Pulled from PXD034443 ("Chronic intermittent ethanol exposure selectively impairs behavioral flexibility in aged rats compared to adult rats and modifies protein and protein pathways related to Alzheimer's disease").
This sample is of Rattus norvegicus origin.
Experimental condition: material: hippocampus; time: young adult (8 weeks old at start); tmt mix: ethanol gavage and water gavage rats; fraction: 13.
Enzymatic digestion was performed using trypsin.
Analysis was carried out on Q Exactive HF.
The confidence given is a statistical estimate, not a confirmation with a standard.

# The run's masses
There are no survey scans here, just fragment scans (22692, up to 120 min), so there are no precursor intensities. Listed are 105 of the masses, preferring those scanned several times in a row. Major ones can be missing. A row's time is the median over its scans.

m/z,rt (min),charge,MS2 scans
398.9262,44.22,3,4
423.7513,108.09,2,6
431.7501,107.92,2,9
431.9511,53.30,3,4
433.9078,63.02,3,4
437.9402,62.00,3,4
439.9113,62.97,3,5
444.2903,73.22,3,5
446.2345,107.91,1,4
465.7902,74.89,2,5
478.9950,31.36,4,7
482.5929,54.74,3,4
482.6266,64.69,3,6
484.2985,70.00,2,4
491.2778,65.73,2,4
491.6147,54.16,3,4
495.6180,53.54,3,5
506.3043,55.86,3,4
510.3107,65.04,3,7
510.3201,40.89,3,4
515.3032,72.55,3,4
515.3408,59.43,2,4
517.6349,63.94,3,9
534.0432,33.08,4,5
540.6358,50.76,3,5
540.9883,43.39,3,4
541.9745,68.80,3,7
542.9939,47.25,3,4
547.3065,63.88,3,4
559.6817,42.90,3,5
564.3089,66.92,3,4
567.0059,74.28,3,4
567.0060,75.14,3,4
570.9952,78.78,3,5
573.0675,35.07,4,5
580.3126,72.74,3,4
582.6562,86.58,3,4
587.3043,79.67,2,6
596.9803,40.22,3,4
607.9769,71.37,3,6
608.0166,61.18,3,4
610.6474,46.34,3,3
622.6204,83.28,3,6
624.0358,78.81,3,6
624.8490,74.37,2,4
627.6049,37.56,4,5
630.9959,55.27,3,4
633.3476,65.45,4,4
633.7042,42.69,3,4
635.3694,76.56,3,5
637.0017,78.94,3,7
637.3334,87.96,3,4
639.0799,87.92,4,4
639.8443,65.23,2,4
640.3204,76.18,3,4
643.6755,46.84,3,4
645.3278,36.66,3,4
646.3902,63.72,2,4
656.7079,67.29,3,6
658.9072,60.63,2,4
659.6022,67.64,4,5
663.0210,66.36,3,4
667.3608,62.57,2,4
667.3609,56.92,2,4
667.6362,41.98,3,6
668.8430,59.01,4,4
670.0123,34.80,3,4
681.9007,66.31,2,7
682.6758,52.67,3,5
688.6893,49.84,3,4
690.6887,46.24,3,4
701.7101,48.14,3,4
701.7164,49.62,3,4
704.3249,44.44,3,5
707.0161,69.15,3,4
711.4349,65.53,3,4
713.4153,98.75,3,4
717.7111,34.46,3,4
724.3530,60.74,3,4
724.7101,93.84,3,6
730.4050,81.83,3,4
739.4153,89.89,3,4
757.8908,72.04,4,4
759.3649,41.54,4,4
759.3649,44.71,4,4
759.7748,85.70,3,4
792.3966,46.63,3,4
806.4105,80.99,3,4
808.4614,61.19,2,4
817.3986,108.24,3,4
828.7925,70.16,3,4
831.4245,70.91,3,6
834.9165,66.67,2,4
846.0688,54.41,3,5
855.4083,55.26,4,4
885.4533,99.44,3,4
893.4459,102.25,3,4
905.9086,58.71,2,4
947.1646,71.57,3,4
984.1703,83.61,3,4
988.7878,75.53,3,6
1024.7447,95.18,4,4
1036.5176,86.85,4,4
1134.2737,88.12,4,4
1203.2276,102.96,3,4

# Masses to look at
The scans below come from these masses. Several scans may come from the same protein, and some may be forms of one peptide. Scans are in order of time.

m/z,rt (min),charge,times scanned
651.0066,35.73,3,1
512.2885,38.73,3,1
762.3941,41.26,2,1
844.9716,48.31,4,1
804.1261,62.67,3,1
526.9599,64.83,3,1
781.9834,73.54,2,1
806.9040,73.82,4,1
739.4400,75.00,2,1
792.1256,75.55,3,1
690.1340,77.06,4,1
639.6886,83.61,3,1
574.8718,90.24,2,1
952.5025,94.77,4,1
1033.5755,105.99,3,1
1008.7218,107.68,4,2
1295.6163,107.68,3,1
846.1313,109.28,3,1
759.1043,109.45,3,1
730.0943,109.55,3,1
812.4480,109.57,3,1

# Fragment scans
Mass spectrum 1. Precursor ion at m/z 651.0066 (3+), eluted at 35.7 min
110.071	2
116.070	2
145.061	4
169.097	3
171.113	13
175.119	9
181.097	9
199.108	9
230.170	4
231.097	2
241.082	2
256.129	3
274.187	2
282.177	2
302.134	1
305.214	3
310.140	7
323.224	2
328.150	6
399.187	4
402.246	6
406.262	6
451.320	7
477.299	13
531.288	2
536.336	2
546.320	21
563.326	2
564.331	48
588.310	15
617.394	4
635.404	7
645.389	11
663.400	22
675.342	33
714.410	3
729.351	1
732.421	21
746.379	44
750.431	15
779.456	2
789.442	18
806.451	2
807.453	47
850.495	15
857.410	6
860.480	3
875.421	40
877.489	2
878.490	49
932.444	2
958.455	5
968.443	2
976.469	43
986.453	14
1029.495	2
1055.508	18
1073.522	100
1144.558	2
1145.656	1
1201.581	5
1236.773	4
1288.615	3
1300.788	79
Call: [TMTpro]-TASVSGAPTEASGEQVR
Reliability: confident
From: Centrosomal protein 170B (Cep170b, D4A1G8)
Explained peaks:
175.119,y1
274.187,y2
402.246,y3
531.288,y4
588.310,y5
675.342,y6
746.379,y7
875.421,y8
976.469,y9
1073.522,y10
1144.558,y11
1201.581,y12
1288.615,y13
406.262,b1
477.299,b2
564.331,b3
663.400,b4
750.431,b5
807.453,b6
878.490,b7
729.351,y7-NH3
857.410,y8-H2O
958.455,y9-H2O
1055.508,y10-H2O
546.320,b3-H2O
645.389,b4-H2O
732.421,b5-H2O
789.442,b6-H2O
860.480,b7-H2O
536.336,a3
635.404,a4
779.456,a6
850.495,a7
145.061,internal SG
169.097,internal AP
171.113,internal PT-CO
181.097,internal PT-H2O
199.108,internal PT
231.097,internal TE
302.134,internal TEA
310.140,internal PTE-H2O
328.150,internal PTE
399.187,internal APTE
305.214,whole tag

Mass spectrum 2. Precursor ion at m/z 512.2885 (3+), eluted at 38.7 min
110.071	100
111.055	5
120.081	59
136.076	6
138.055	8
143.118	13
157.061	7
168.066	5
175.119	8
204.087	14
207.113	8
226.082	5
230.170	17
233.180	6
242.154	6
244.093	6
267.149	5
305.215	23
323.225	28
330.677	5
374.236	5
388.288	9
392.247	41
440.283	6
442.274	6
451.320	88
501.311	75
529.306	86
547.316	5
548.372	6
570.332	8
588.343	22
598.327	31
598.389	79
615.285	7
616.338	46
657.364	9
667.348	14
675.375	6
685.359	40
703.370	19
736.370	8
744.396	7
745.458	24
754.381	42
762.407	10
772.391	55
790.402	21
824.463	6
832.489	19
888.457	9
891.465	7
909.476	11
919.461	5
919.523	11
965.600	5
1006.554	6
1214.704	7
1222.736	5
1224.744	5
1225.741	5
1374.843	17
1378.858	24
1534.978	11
Call: [TMTpro]-SHSSSFFK[TMTpro]
Reliability: confident
From: D-dopachrome decarboxylase (Ddt, P80254)
Explained peaks:
451.320,y1
598.389,y2
745.458,y3
832.489,y4
919.523,y5
1006.554,y6
392.247,b1
529.306,b2
616.338,b3
703.370,b4
790.402,b5
598.327,b3-H2O
685.359,b4-H2O
772.391,b5-H2O
919.461,b6-H2O
501.311,a2
588.343,a3
675.375,a4
762.407,a5
110.071,imm. H
120.081,imm. F
305.215,whole tag

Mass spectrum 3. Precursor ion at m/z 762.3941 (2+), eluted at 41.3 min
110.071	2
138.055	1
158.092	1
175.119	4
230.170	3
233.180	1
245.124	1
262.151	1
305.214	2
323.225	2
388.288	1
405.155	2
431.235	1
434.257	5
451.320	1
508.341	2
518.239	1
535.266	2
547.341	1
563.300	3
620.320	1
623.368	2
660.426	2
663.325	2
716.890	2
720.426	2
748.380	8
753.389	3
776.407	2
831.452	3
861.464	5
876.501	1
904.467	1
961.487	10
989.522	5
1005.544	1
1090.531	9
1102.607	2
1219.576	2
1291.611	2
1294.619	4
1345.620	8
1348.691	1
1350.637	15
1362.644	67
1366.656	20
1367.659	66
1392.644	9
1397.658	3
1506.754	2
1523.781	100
Call: [TMTpro]-EEGQLQLC[Carbamidomethyl]SR
Reliability: confident
From: Glutamate receptor ionotropic, NMDA 1 (Grin1, P35439)
Explained peaks:
175.119,y1
262.151,y2
535.266,y4
663.325,y5
776.407,y6
904.467,y7
961.487,y8
1090.531,y9
434.257,b1
563.300,b2
620.320,b3
748.380,b4
861.464,b5
989.522,b6
1102.607,b7
158.092,y1-NH3
245.124,y2-NH3
405.155,y3-NH3
518.239,y4-NH3
753.389,precursor-H2O 2+
1523.781,precursor
305.214,whole tag

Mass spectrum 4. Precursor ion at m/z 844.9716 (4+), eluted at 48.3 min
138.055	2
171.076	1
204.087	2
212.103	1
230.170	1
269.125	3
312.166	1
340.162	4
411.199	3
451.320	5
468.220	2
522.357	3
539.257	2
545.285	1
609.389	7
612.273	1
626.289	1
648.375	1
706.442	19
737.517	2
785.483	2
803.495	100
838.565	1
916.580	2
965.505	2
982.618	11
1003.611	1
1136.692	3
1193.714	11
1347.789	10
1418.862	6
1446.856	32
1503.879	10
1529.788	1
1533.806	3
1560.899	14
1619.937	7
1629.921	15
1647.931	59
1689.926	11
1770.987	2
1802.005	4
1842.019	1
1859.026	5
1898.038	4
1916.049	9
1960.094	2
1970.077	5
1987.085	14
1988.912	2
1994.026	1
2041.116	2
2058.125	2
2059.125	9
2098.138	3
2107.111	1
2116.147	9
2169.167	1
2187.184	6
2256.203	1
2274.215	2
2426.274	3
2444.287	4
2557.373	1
Call: [TMTpro]-K[TMTpro]TGSPGGPGVGGSPGGGAAGASTSLPPSAK[TMTpro]
Reliability: confident
From: Cytoplasmic dynein 1 light intermediate chain 1 (Dync1li1, Q9QXU8)
Explained peaks:
451.320,y1
522.357,y2
609.389,y3
706.442,y4
803.495,y5
916.580,y6
1003.611,y7
737.517,b1
838.565,b2
982.618,b4
1136.692,b6
1193.714,b7
1347.789,b9
1446.856,b10
1503.879,b11
1560.899,b12
1647.931,b13
1802.005,b15
1859.026,b16
1916.049,b17
1987.085,b18
2058.125,b19
785.483,y5-H2O
1629.921,b13-H2O
1898.038,b17-H2O
2169.167,b21-NH3
2256.203,b22-NH3
2444.287,b24-NH3
1418.862,a10
1619.937,a13
212.103,internal PGG
269.125,internal GGPG
340.162,internal PGGGA
411.199,internal PGGGAA

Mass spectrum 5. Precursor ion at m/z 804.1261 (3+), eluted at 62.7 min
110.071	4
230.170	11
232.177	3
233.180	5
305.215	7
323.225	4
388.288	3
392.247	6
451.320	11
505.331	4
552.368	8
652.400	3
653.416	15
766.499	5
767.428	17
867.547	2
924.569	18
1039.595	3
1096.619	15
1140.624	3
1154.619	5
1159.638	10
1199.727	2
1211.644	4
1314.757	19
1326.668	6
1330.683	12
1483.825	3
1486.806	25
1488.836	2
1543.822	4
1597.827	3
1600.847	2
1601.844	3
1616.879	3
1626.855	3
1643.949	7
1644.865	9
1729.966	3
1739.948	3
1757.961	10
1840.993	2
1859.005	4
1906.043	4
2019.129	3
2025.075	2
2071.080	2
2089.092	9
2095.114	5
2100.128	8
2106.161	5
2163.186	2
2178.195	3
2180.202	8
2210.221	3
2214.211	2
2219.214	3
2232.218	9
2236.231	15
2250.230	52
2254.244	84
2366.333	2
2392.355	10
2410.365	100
Call: [TMTpro]-SLFDK[TMTpro]DGDGTITTK[TMTpro]
Reliability: confident
From: Calmodulin-1 (Calm1, P0DP29)
Explained peaks:
451.320,y1
552.368,y2
653.416,y3
766.499,y4
867.547,y5
924.569,y6
1039.595,y7
1096.619,y8
1211.644,y9
1643.949,y10
1906.043,y12
2019.129,y13
392.247,b1
505.331,b2
652.400,b3
767.428,b4
1199.727,b5
1314.757,b6
1486.806,b8
1543.822,b9
1644.865,b10
1757.961,b11
1859.005,b12
1626.855,b10-H2O
1739.948,b11-H2O
1840.993,b12-H2O
1616.879,a10
1729.966,a11
2410.365,precursor
305.215,whole tag

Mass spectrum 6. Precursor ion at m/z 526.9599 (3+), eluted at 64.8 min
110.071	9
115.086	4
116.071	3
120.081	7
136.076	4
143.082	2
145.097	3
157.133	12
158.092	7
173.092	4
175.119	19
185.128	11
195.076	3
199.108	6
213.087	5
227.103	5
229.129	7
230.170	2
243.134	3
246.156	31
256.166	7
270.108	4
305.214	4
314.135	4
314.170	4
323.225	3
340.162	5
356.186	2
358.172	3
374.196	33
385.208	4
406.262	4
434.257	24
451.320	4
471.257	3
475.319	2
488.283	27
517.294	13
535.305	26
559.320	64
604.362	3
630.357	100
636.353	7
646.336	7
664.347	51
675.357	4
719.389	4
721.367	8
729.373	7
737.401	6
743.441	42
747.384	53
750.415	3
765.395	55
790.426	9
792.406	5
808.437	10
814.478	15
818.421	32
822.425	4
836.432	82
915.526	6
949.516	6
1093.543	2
Call: [TMTpro]-ETETALAALEAR
Reliability: confident
From: Centrosomal protein 170B (Cep170b, D4A1G8)
Explained peaks:
175.119,y1
246.156,y2
488.283,y4
559.320,y5
630.357,y6
743.441,y7
814.478,y8
915.526,y9
434.257,b1
535.305,b2
664.347,b3
765.395,b4
836.432,b5
949.516,b6
158.092,y1-NH3
229.129,y2-NH3
358.172,y3-NH3
471.257,y4-NH3
517.294,b2-H2O
646.336,b3-H2O
747.384,b4-H2O
818.421,b5-H2O
406.262,a1
636.353,a3
737.401,a4
808.437,a5
115.086,internal AA-CO
143.082,internal AA
145.097,internal TA-CO
157.133,internal AL-CO
173.092,internal TA
185.128,internal AL
243.134,internal LE
256.166,internal ALA
314.170,internal ALE
385.208,internal AALE
305.214,whole tag

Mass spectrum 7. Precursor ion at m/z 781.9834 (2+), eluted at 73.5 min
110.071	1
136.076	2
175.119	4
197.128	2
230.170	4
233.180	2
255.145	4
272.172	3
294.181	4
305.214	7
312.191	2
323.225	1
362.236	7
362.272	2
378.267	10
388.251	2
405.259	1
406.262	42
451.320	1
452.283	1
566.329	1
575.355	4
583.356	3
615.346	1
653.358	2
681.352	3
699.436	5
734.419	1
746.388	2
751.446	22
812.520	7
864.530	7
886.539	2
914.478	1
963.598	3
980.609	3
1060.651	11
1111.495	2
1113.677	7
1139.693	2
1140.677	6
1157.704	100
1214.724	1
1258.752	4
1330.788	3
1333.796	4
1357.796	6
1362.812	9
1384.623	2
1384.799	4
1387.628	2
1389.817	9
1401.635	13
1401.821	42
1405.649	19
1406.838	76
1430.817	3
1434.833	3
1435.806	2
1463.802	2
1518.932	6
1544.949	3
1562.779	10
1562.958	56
Call: [TMTpro]-TPPVLPAPLTPR
Reliability: confident
From: Centrosomal protein 170B (Cep170b, D4A1G8)
Explained peaks:
175.119,y1
272.172,y2
583.356,y5
751.446,y7
864.530,y8
963.598,y9
1060.651,y10
1157.704,y11
406.262,b1
699.436,b4
812.520,b5
980.609,b7
255.145,y2-NH3
566.329,y5-NH3
734.419,y7-NH3
1139.693,y11-H2O
1140.677,y11-NH3
378.267,a1
1562.958,precursor
197.128,internal PV
294.181,internal PPV
312.191,internal PLT
575.355,internal PPVLPA
305.214,whole tag

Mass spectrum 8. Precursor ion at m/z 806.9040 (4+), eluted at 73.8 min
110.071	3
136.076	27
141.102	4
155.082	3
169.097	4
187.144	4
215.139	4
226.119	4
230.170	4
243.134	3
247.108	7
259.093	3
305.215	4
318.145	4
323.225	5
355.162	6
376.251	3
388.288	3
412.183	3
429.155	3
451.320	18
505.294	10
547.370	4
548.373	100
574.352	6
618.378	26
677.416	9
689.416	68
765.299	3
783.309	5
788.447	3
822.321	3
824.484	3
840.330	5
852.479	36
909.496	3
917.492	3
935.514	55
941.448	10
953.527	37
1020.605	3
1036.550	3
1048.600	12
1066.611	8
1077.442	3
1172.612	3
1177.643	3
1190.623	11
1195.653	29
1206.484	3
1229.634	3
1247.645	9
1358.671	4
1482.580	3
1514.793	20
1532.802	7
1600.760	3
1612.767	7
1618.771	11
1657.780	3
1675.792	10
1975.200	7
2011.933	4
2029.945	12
Call: [TMTpro]-AELAYTLEPAGEGPGGC[Carbamidomethyl]GPGTEEEPK[TMTpro]
Reliability: confident
From: Transmembrane protein 132A (Tmem132a, Q80WF4)
Explained peaks:
451.320,y1
548.373,y2
677.416,y3
1036.550,y6
1190.623,y8
1247.645,y9
1618.771,y13
1675.792,y14
2029.945,y18
376.251,b1
505.294,b2
618.378,b3
689.416,b4
852.479,b5
953.527,b6
1066.611,b7
1195.653,b8
788.447,y4-H2O
917.492,y5-H2O
1172.612,y8-H2O
1229.634,y9-H2O
1600.760,y13-H2O
1657.780,y14-H2O
2011.933,y18-H2O
1048.600,b7-H2O
1177.643,b8-H2O
824.484,a5
141.102,internal PA-CO
155.082,internal GP
169.097,internal PA
187.144,internal TL-CO
215.139,internal TL
226.119,internal PAG
243.134,internal EL
259.093,internal EE
355.162,internal EPAG
412.183,internal PAGEG
429.155,internal PGGC[Carbamidomethyl]G
136.076,imm. Y
305.215,whole tag

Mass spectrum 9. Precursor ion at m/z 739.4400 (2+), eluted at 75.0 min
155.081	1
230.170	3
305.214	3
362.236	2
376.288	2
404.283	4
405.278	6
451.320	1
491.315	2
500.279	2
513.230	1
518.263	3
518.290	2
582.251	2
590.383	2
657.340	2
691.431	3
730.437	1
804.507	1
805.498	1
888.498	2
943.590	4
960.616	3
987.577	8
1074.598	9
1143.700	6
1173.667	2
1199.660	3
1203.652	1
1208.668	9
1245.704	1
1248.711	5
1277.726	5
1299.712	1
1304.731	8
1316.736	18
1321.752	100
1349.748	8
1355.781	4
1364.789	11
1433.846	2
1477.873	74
Call: [TMTpro]-VSVTIRPGMTL
Reliability: probable
From: D-dopachrome decarboxylase (Ddt, P80254)
Explained peaks:
518.263,y5
888.498,y8
1074.598,y10
404.283,b1
491.315,b2
590.383,b3
691.431,b4
960.616,b6
657.340,y6-NH3
943.590,b6-NH3
376.288,a1
730.437,precursor-H2O 2+
1477.873,precursor
305.214,whole tag

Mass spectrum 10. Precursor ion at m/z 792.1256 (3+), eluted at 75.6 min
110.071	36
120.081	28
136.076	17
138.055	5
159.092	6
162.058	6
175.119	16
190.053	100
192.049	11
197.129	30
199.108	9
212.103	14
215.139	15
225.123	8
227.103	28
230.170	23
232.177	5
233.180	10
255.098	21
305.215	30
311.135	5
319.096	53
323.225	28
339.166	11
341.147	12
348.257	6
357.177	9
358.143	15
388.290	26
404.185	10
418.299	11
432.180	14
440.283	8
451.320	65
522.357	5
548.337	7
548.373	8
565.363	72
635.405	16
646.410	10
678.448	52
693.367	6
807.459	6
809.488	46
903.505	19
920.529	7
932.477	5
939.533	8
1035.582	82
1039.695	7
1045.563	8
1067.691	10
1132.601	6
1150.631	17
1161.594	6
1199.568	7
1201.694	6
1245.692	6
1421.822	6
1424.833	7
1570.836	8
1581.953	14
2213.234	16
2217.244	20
Call: [TMTpro]-LLDYTEK[TMTpro]PLYQNLR
Reliability: probable
From: non-specific serine/threonine protein kinase (Vrk1, A0A8I5XW39)
Explained peaks:
175.119,y1
693.367,y5
903.505,y7
418.299,b1
646.410,b3
1035.582,b12-NH3 2+
136.076,imm. Y
305.215,whole tag

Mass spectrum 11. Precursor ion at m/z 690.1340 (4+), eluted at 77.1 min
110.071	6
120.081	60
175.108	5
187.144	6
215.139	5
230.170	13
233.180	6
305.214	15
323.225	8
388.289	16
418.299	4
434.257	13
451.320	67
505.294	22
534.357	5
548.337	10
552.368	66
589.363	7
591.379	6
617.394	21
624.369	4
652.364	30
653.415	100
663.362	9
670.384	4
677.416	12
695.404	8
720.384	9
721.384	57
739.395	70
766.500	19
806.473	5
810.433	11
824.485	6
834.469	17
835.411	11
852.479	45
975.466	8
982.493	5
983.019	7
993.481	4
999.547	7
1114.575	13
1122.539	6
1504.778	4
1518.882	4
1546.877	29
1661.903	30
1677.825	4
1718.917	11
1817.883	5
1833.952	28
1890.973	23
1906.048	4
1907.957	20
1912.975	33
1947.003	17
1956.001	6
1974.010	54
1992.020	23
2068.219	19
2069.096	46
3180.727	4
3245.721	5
Relative to scan 5, this peptide measures about 347.15 Da heavier. Shared peaks include that scan's y1, y2, y3, y4 and y12. Shifted by that mass: scan 5's b1 to 739.395 (b4 here), b2 to 852.479 (b5 here), b3 to 999.547 (b6 here), b4 to 1114.575 (b7 here), b5 to 1546.877 (b8 here).
Call: [TMTpro]-EAFSLFDK[TMTpro]DGDGTITTK[TMTpro]
Reliability: confident
From: Calmodulin-1 (Calm1, P0DP29)
Explained peaks:
451.320,y1
552.368,y2
653.415,y3
766.500,y4
1906.048,y12
434.257,b1
505.294,b2
652.364,b3
739.395,b4
852.479,b5
999.547,b6
1114.575,b7
1546.877,b8
1661.903,b9
1718.917,b10
1833.952,b11
1890.973,b12
1992.020,b13
534.357,y2-H2O
721.384,b4-H2O
834.469,b5-H2O
1974.010,b13-H2O
624.369,a3
824.485,a5
1518.882,a8
187.144,internal TI-CO
215.139,internal TI
548.337,internal DK[TMTpro]
663.362,internal DK[TMTpro]D
695.404,internal FDK[TMTpro]
720.384,internal DK[TMTpro]DG
810.433,internal FDK[TMTpro]D
120.081,imm. F
305.214,whole tag

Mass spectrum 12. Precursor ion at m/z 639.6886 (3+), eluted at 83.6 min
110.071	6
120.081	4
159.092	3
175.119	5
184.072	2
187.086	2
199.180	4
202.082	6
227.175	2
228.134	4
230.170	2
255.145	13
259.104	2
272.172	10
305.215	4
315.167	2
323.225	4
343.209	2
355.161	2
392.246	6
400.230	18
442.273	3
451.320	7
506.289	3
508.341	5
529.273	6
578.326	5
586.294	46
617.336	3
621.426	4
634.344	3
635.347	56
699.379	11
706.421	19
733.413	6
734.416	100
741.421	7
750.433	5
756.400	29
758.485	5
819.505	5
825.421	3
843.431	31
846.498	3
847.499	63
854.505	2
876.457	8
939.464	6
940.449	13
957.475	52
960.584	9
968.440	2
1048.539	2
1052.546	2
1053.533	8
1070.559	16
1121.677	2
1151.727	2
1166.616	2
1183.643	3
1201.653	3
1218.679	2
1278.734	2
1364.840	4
Call: [TMTpro]-SWGVLLNSGIGEGAPR
Reliability: confident
From: Glutamate receptor ionotropic, NMDA 1 (Grin1, P35439)
Explained peaks:
175.119,y1
272.172,y2
343.209,y3
400.230,y4
529.273,y5
586.294,y6
699.379,y7
756.400,y8
843.431,y9
957.475,y10
1070.559,y11
1183.643,y12
392.246,b1
578.326,b2
635.347,b3
734.416,b4
847.499,b5
960.584,b6
1218.679,b9
255.145,y2-NH3
825.421,y9-H2O
939.464,y10-H2O
940.449,y10-NH3
1052.546,y11-H2O
1053.533,y11-NH3
1166.616,y12-NH3
617.336,b3-H2O
1201.653,b9-NH3
706.421,a4
819.505,a5
184.072,internal NS-H2O
199.180,internal LL-CO
202.082,internal NS
227.175,internal LL
228.134,internal LN
259.104,internal NSG
315.167,internal LNS
355.161,internal EGAP
159.092,imm. W
305.215,whole tag

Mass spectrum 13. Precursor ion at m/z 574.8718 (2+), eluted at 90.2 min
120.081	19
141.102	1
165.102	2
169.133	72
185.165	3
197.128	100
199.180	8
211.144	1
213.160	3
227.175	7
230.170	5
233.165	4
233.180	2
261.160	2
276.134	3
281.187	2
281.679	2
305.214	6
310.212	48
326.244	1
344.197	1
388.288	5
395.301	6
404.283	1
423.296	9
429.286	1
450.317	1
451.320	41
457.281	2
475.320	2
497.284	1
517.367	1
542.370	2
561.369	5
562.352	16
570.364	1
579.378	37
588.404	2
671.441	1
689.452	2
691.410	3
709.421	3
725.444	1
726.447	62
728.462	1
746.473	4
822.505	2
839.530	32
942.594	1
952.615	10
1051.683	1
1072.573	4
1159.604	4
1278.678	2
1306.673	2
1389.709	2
Call: LVPFIQK[TMTpro]
Reliability: possible
Other possibilities: LVPFLQK[TMTpro], possible
From: Sorting nexin 14 (Snx14, A0A8I6AT69)
Explained peaks, assuming the first:
451.320,y1
579.378,y2
839.530,y4
213.160,b2
310.212,b3
457.281,b4
570.364,b5
561.369,y2-H2O
562.352,y2-NH3
822.505,y4-NH3
185.165,a2
429.286,a4
542.370,a5
344.197,internal VPF
120.081,imm. F
305.214,whole tag

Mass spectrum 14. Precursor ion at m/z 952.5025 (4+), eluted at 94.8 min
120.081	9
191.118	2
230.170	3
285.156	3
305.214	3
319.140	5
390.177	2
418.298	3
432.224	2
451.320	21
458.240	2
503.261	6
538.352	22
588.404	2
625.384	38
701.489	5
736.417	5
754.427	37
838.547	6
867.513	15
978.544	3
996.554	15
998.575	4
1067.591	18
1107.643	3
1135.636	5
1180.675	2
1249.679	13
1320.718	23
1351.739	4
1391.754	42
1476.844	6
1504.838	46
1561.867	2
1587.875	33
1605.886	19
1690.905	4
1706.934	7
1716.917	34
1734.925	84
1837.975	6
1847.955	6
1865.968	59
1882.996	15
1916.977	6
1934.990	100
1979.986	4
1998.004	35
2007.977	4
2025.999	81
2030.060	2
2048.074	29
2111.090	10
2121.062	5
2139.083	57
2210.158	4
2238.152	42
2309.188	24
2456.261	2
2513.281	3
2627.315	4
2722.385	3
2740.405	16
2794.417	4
Call: [TMTpro]-LLGIHC[Carbamidomethyl]HNAALTEMC[Carbamidomethyl]LVAFGNLAELESSK[TMTpro]
Reliability: confident
From: Rap1 GTPase-GDP dissociation stimulator 1 (Rap1gds1, A0A0G2K1D2)
Explained peaks:
451.320,y1
538.352,y2
625.384,y3
754.427,y4
867.513,y5
996.554,y6
1067.591,y7
1180.675,y8
1351.739,y10
418.298,b1
588.404,b3
701.489,b4
838.547,b5
998.575,b6
1135.636,b7
1249.679,b8
1320.718,b9
1391.754,b10
1504.838,b11
1605.886,b12
1734.925,b13
1865.968,b14
2025.999,b15
2139.083,b16
2238.152,b17
2309.188,b18
2456.261,b19
2513.281,b20
2627.315,b21
2740.405,b22
736.417,y4-H2O
978.544,y6-H2O
1587.875,b12-H2O
1716.917,b13-H2O
1847.955,b14-H2O
2007.977,b15-H2O
2121.062,b16-H2O
2722.385,b22-H2O
2794.417,b23-NH3
1107.643,a7
1476.844,a11
1706.934,a13
1837.975,a14
1998.004,a15
2111.090,a16
2210.158,a17
285.156,internal GNL
319.140,internal FGN
390.177,internal AFGN
432.224,internal FGNL
120.081,imm. F
305.214,whole tag

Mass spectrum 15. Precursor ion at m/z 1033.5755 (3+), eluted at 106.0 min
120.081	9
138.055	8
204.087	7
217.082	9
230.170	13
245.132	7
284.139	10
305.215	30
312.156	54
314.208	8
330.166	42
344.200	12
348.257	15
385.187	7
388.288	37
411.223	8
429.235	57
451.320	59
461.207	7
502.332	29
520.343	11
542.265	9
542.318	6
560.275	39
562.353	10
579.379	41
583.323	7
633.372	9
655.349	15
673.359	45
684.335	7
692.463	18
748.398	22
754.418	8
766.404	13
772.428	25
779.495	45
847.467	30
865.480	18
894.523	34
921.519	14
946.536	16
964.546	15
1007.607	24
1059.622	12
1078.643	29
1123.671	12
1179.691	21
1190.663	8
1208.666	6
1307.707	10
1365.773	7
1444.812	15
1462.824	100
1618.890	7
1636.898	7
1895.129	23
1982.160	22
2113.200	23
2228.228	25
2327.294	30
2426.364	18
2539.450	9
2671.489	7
Call: DTLVMLVVDMSK[TMTpro]PWTALDSLQK[TMTpro]
Reliability: confident
From: Cytoplasmic dynein 1 light intermediate chain 1 (Dync1li1, Q9QXU8)
Explained peaks:
451.320,y1
579.379,y2
692.463,y3
779.495,y4
894.523,y5
1007.607,y6
1078.643,y7
1179.691,y8
1365.773,y9
1462.824,y10
1895.129,y11
1982.160,y12
2113.200,y13
2228.228,y14
2327.294,y15
2426.364,y16
2539.450,y17
217.082,b2
330.166,b3
429.235,b4
560.275,b5
673.359,b6
772.428,b7
1636.898,b12
562.353,y2-NH3
1444.812,y10-H2O
312.156,b3-H2O
411.223,b4-H2O
542.265,b5-H2O
655.349,b6-H2O
754.418,b7-H2O
1618.890,b12-H2O
245.132,internal ML
284.139,internal PW
314.208,internal TLV
344.200,internal LVM
385.187,internal PWT
502.332,internal SK[TMTpro]-H2O
520.343,internal SK[TMTpro]
684.335,internal PWTALD
305.215,whole tag

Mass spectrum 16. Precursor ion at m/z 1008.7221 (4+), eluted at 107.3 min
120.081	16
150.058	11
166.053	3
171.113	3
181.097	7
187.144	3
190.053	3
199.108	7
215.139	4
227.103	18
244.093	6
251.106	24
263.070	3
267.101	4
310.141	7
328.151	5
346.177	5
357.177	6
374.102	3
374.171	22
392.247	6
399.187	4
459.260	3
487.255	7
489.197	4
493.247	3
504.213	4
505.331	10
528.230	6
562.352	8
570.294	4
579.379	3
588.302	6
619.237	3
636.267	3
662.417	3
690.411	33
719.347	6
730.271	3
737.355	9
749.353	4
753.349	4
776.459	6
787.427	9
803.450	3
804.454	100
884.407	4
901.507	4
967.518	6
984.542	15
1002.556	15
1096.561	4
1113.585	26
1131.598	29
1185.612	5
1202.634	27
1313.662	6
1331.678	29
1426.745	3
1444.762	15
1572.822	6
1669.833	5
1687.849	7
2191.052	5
Call: [TMTpro]-SLGQNPTEAELQDM[Oxidation]INEVDADGNGTIDFPEFLTM
Reliability: confident
From: Calmodulin-1 (Calm1, P0DP29)
Explained peaks:
150.058,y1
251.106,y2
737.355,y6
392.247,b1
505.331,b2
562.352,b3
690.411,b4
804.454,b5
901.507,b6
1002.556,b7
1131.598,b8
1202.634,b9
1331.678,b10
1444.762,b11
1572.822,b12
1687.849,b13
2191.052,b17
346.177,y3-H2O
493.247,y4-H2O
719.347,y6-H2O
787.427,b5-NH3
984.542,b7-H2O
1113.585,b8-H2O
1185.612,b9-NH3
1313.662,b10-H2O
1426.745,b11-H2O
1669.833,b13-H2O
662.417,a4
776.459,a5
171.113,internal LG
181.097,internal PT-H2O
187.144,internal TI-CO
199.108,internal PT
215.139,internal TI
227.103,internal PE
244.093,internal QD
263.070,internal DM[Oxidation]
310.141,internal PTE-H2O
328.151,internal PTE
357.177,internal LQD
374.171,internal FPE
399.187,internal PTEA
487.255,internal PEFL
489.197,internal DFPE
504.213,internal LQDM[Oxidation]
528.230,internal PTEAE
588.302,internal PEFLT
120.081,imm. F

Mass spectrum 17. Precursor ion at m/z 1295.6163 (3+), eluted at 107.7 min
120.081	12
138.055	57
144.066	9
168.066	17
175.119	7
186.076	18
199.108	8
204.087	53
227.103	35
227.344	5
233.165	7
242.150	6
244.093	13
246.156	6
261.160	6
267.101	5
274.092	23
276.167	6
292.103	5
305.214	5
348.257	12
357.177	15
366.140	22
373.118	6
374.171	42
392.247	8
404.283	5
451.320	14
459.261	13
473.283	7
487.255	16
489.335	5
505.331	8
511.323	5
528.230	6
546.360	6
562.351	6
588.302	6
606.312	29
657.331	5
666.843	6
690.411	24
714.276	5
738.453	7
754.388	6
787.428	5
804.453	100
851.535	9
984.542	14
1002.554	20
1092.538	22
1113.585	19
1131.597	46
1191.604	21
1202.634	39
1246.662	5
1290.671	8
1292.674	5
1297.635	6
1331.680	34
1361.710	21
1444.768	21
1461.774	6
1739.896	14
Relative to scan 16, this peptide measures about 147.03 Da lighter. Recurring here: that scan's b3, b4, b5, b7, b8, b9, b10 and b11.
Call: [TMTpro]-SLGQNPTEAELQDMINEVDADGNGTIDFPEFLT
Reliability: probable
From: Calmodulin-1 (Calm1, P0DP29)
Explained peaks:
606.312,y5
392.247,b1
505.331,b2
562.351,b3
690.411,b4
804.453,b5
1002.554,b7
1131.597,b8
1202.634,b9
1331.680,b10
1444.768,b11
588.302,y5-H2O
787.428,b5-NH3
984.542,b7-H2O
1113.585,b8-H2O
244.093,internal ADG
357.177,internal LQD
374.171,internal FPE
487.255,internal PEFL
528.230,internal PTEAE
120.081,imm. F
305.214,whole tag

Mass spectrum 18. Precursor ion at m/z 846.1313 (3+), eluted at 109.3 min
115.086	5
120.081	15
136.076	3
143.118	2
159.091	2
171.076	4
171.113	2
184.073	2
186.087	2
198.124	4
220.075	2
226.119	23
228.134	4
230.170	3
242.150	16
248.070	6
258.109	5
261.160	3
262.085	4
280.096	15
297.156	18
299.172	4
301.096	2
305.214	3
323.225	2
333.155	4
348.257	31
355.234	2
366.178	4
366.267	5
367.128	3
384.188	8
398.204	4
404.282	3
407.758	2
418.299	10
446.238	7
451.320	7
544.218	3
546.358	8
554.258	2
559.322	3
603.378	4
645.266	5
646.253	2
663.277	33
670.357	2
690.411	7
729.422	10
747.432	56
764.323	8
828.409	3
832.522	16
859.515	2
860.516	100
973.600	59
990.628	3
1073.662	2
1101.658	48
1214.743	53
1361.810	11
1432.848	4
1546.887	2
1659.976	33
Call: [TMTpro]-IQGSGILQLFANLLTPQASC[Carbamidomethyl]T
Reliability: confident
From: Rap1 GTPase-GDP dissociation stimulator 1 (Rap1gds1, A0A0G2K1D2)
Explained peaks:
280.096,y2
367.128,y3
663.277,y6
764.323,y7
418.299,b1
546.358,b2
603.378,b3
690.411,b4
747.432,b5
860.516,b6
973.600,b7
1101.658,b8
1214.743,b9
1361.810,b10
1432.848,b11
1546.887,b12
1659.976,b13
262.085,y2-H2O
645.266,y6-H2O
646.253,y6-NH3
729.422,b5-H2O
832.522,a6
1073.662,a8
143.118,internal GI-CO
171.113,internal GI
186.087,internal QG
198.124,internal PQ-CO
220.075,internal SC[Carbamidomethyl]-CO
226.119,internal PQ
228.134,internal NL
242.150,internal LQ
248.070,internal SC[Carbamidomethyl]
261.160,internal LF
297.156,internal PQA
299.172,internal ANL
333.155,internal FAN
355.234,internal ILQ
384.188,internal PQAS
398.204,internal TPQA
446.238,internal LFAN
544.218,internal PQASC[Carbamidomethyl]
120.081,imm. F
305.214,whole tag

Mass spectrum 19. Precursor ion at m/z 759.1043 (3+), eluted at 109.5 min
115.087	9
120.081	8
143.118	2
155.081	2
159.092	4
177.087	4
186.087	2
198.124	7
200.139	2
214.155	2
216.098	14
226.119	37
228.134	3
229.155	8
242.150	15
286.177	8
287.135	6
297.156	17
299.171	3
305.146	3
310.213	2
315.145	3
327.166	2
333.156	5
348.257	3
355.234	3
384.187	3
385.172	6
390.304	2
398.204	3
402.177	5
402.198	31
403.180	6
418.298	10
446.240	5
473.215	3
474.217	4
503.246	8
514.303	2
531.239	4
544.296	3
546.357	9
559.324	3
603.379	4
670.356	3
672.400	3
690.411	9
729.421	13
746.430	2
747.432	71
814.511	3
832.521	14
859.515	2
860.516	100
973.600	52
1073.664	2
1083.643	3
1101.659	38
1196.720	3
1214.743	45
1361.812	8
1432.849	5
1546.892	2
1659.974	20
Against scan 18, the neutral mass is about 261.08 Da lighter. The peaks in common include scan 18's b6, b7, b8, b9, b10, b11, b12 and b13. Shifted by that mass: that scan's y6 to 402.198 (y4 here), y7 to 503.246 (y5 here).
Call: [TMTpro]-IQGSGILQLFANLLTPQAS
Reliability: confident
From: Rap1 GTPase-GDP dissociation stimulator 1 (Rap1gds1, A0A0G2K1D2)
Explained peaks:
177.087,y2
305.146,y3
402.198,y4
503.246,y5
729.421,y7
418.298,b1
546.357,b2
603.379,b3
690.411,b4
747.432,b5
860.516,b6
973.600,b7
1101.659,b8
1214.743,b9
1361.812,b10
1432.849,b11
1546.892,b12
1659.974,b13
287.135,y3-H2O
384.187,y4-H2O
385.172,y4-NH3
672.400,b4-H2O
1083.643,b8-H2O
390.304,a1
832.521,a6
1073.664,a8
186.087,internal QG
198.124,internal PQ-CO
200.139,internal NL-CO
214.155,internal LQ-CO
226.119,internal PQ
228.134,internal NL
242.150,internal LQ
297.156,internal PQA
299.171,internal ANL
327.166,internal TPQ
333.156,internal FAN
355.234,internal ILQ
398.204,internal TPQA
446.240,internal LFAN
120.081,imm. F

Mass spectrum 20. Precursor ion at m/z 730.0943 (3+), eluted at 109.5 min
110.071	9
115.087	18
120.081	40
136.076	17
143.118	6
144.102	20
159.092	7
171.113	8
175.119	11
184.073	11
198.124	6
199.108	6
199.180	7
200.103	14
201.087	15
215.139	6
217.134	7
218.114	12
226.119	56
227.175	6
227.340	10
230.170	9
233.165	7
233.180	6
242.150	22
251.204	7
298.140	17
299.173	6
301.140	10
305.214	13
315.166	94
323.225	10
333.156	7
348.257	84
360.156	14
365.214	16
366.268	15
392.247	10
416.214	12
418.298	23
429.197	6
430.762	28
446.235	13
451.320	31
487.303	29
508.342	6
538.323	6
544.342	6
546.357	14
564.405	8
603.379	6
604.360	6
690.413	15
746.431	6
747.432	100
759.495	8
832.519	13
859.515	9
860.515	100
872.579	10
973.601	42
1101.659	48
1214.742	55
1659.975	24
Compared with scan 19, this peptide measures about 87.03 Da lighter. Shared peaks include that scan's b3, b4, b5, b6, b7, b8, b9 and b13. Shifted by that mass: scan 19's y3 to 218.114 (y2 here), y4 to 315.166 (y3 here), y5 to 416.214 (y4 here).
Call: [TMTpro]-IQGSGILQLFANLLTPQA
Reliability: confident
From: Rap1 GTPase-GDP dissociation stimulator 1 (Rap1gds1, A0A0G2K1D2)
Explained peaks:
218.114,y2
315.166,y3
416.214,y4
418.298,b1
546.357,b2
603.379,b3
690.413,b4
747.432,b5
860.515,b6
973.601,b7
1101.659,b8
1214.742,b9
1659.975,b13
200.103,y2-H2O
201.087,y2-NH3
298.140,y3-NH3
832.519,a6
143.118,internal GI-CO
171.113,internal GI
198.124,internal PQ-CO
199.108,internal TP
199.180,internal IL-CO
215.139,internal LT
226.119,internal PQ
227.175,internal IL
242.150,internal LQ
299.173,internal ANL
333.156,internal FAN
120.081,imm. F
305.214,whole tag

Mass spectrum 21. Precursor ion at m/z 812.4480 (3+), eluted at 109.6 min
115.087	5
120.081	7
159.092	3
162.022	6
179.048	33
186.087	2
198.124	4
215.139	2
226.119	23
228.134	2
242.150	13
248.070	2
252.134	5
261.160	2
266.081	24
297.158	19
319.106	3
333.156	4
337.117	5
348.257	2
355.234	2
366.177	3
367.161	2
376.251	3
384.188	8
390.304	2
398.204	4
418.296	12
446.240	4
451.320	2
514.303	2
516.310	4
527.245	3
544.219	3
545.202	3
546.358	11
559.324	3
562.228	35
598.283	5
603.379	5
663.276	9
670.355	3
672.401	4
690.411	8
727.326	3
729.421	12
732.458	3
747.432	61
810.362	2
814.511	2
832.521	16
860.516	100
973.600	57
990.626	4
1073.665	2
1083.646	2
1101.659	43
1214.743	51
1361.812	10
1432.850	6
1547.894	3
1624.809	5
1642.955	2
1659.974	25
Against scan 18, the neutral mass is about 101.05 Da lighter. Shared peaks include scan 18's b5, b6, b7, b8, b9, b10, b11 and b13. Moved by the same mass: scan 18's y2 to 179.048 (y1 here), y3 to 266.081 (y2 here), y6 to 562.228 (y5 here), y7 to 663.276 (y6 here).
Call: [TMTpro]-IQGSGILQLFANLLTPQASC[Carbamidomethyl]
Reliability: confident
From: Rap1 GTPase-GDP dissociation stimulator 1 (Rap1gds1, A0A0G2K1D2)
Explained peaks:
179.048,y1
266.081,y2
337.117,y3
562.228,y5
663.276,y6
418.296,b1
546.358,b2
603.379,b3
690.411,b4
747.432,b5
860.516,b6
973.600,b7
1101.659,b8
1214.743,b9
1361.812,b10
1432.850,b11
1659.974,b13
248.070,y2-H2O
319.106,y3-H2O
544.219,y5-H2O
545.202,y5-NH3
672.401,b4-H2O
729.421,b5-H2O
1083.646,b8-H2O
1642.955,b13-NH3
390.304,a1
832.521,a6
1073.665,a8
186.087,internal QG
198.124,internal PQ-CO
215.139,internal LT
226.119,internal PQ
228.134,internal NL
242.150,internal LQ
261.160,internal LF
297.158,internal PQA
333.156,internal FAN
355.234,internal ILQ
384.188,internal PQAS
398.204,internal TPQA
446.240,internal LFAN
120.081,imm. F

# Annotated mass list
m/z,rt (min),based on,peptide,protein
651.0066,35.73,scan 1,[TMTpro]-TASVSGAPTEASGEQVR,Cep170b
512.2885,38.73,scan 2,[TMTpro]-SHSSSFFK[TMTpro],Ddt
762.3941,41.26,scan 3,[TMTpro]-EEGQLQLC[Carbamidomethyl]SR,Grin1
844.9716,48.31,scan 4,[TMTpro]-K[TMTpro]TGSPGGPGVGGSPGGGAAGASTSLPPSAK[TMTpro],Dync1li1
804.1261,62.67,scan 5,[TMTpro]-SLFDK[TMTpro]DGDGTITTK[TMTpro],Calm1
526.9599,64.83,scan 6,[TMTpro]-ETETALAALEAR,Cep170b
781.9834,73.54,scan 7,[TMTpro]-TPPVLPAPLTPR,Cep170b
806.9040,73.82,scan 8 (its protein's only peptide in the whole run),[TMTpro]-AELAYTLEPAGEGPGGC[Carbamidomethyl]GPGTEEEPK[TMTpro],Tmem132a (rests on one peptide)
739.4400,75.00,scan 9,[TMTpro]-VSVTIRPGMTL,Ddt
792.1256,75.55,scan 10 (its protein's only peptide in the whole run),[TMTpro]-LLDYTEK[TMTpro]PLYQNLR,Vrk1 (rests on one peptide)
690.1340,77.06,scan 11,[TMTpro]-EAFSLFDK[TMTpro]DGDGTITTK[TMTpro],Calm1
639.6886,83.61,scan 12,[TMTpro]-SWGVLLNSGIGEGAPR,Grin1
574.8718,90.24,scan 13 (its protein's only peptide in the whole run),LVPFIQK[TMTpro] (I or L uncertain),Snx14 (rests on one peptide)
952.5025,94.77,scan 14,[TMTpro]-LLGIHC[Carbamidomethyl]HNAALTEMC[Carbamidomethyl]LVAFGNLAELESSK[TMTpro],Rap1gds1
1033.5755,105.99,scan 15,DTLVMLVVDMSK[TMTpro]PWTALDSLQK[TMTpro],Dync1li1
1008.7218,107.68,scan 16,[TMTpro]-SLGQNPTEAELQDM[Oxidation]INEVDADGNGTIDFPEFLTM,Calm1
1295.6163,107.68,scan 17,[TMTpro]-SLGQNPTEAELQDMINEVDADGNGTIDFPEFLT,Calm1
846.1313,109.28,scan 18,[TMTpro]-IQGSGILQLFANLLTPQASC[Carbamidomethyl]T,Rap1gds1
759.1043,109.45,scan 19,[TMTpro]-IQGSGILQLFANLLTPQAS,Rap1gds1
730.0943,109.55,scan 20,[TMTpro]-IQGSGILQLFANLLTPQA,Rap1gds1
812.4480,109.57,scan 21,[TMTpro]-IQGSGILQLFANLLTPQASC[Carbamidomethyl],Rap1gds1

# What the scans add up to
- Scans 1, 6 and 7: 3 peptides of Centrosomal protein 170B (Cep170b, D4A1G8). These scans cover residues 369-385, 520-531 and 910-921 of its 1575 residues.
- Scans 2 and 9: 2 peptides of D-dopachrome decarboxylase (Ddt, P80254). These scans cover residues 38-48 and 76-83 of its 118 residues.
- Scans 3 and 12: 2 peptides of Glutamate receptor ionotropic, NMDA 1 (Grin1, P35439). These scans cover residues 610-625 and 925-934 of its 938 residues.
- Scans 4 and 15: 2 peptides of Cytoplasmic dynein 1 light intermediate chain 1 (Dync1li1, Q9QXU8). These scans cover residues 143-164 and 455-484 of its 523 residues.
- Scans 5, 11, 16 and 17: 4 peptides of Calmodulin-1 (Calm1, P0DP29). These scans cover residues 15-31 and 39-72 of its 149 residues.
- Scans 14, 18, 19, 20 and 21: 5 peptides of Rap1 GTPase-GDP dissociation stimulator 1 (Rap1gds1, A0A0G2K1D2). These scans cover residues 45-65 and 188-216 of its 607 residues.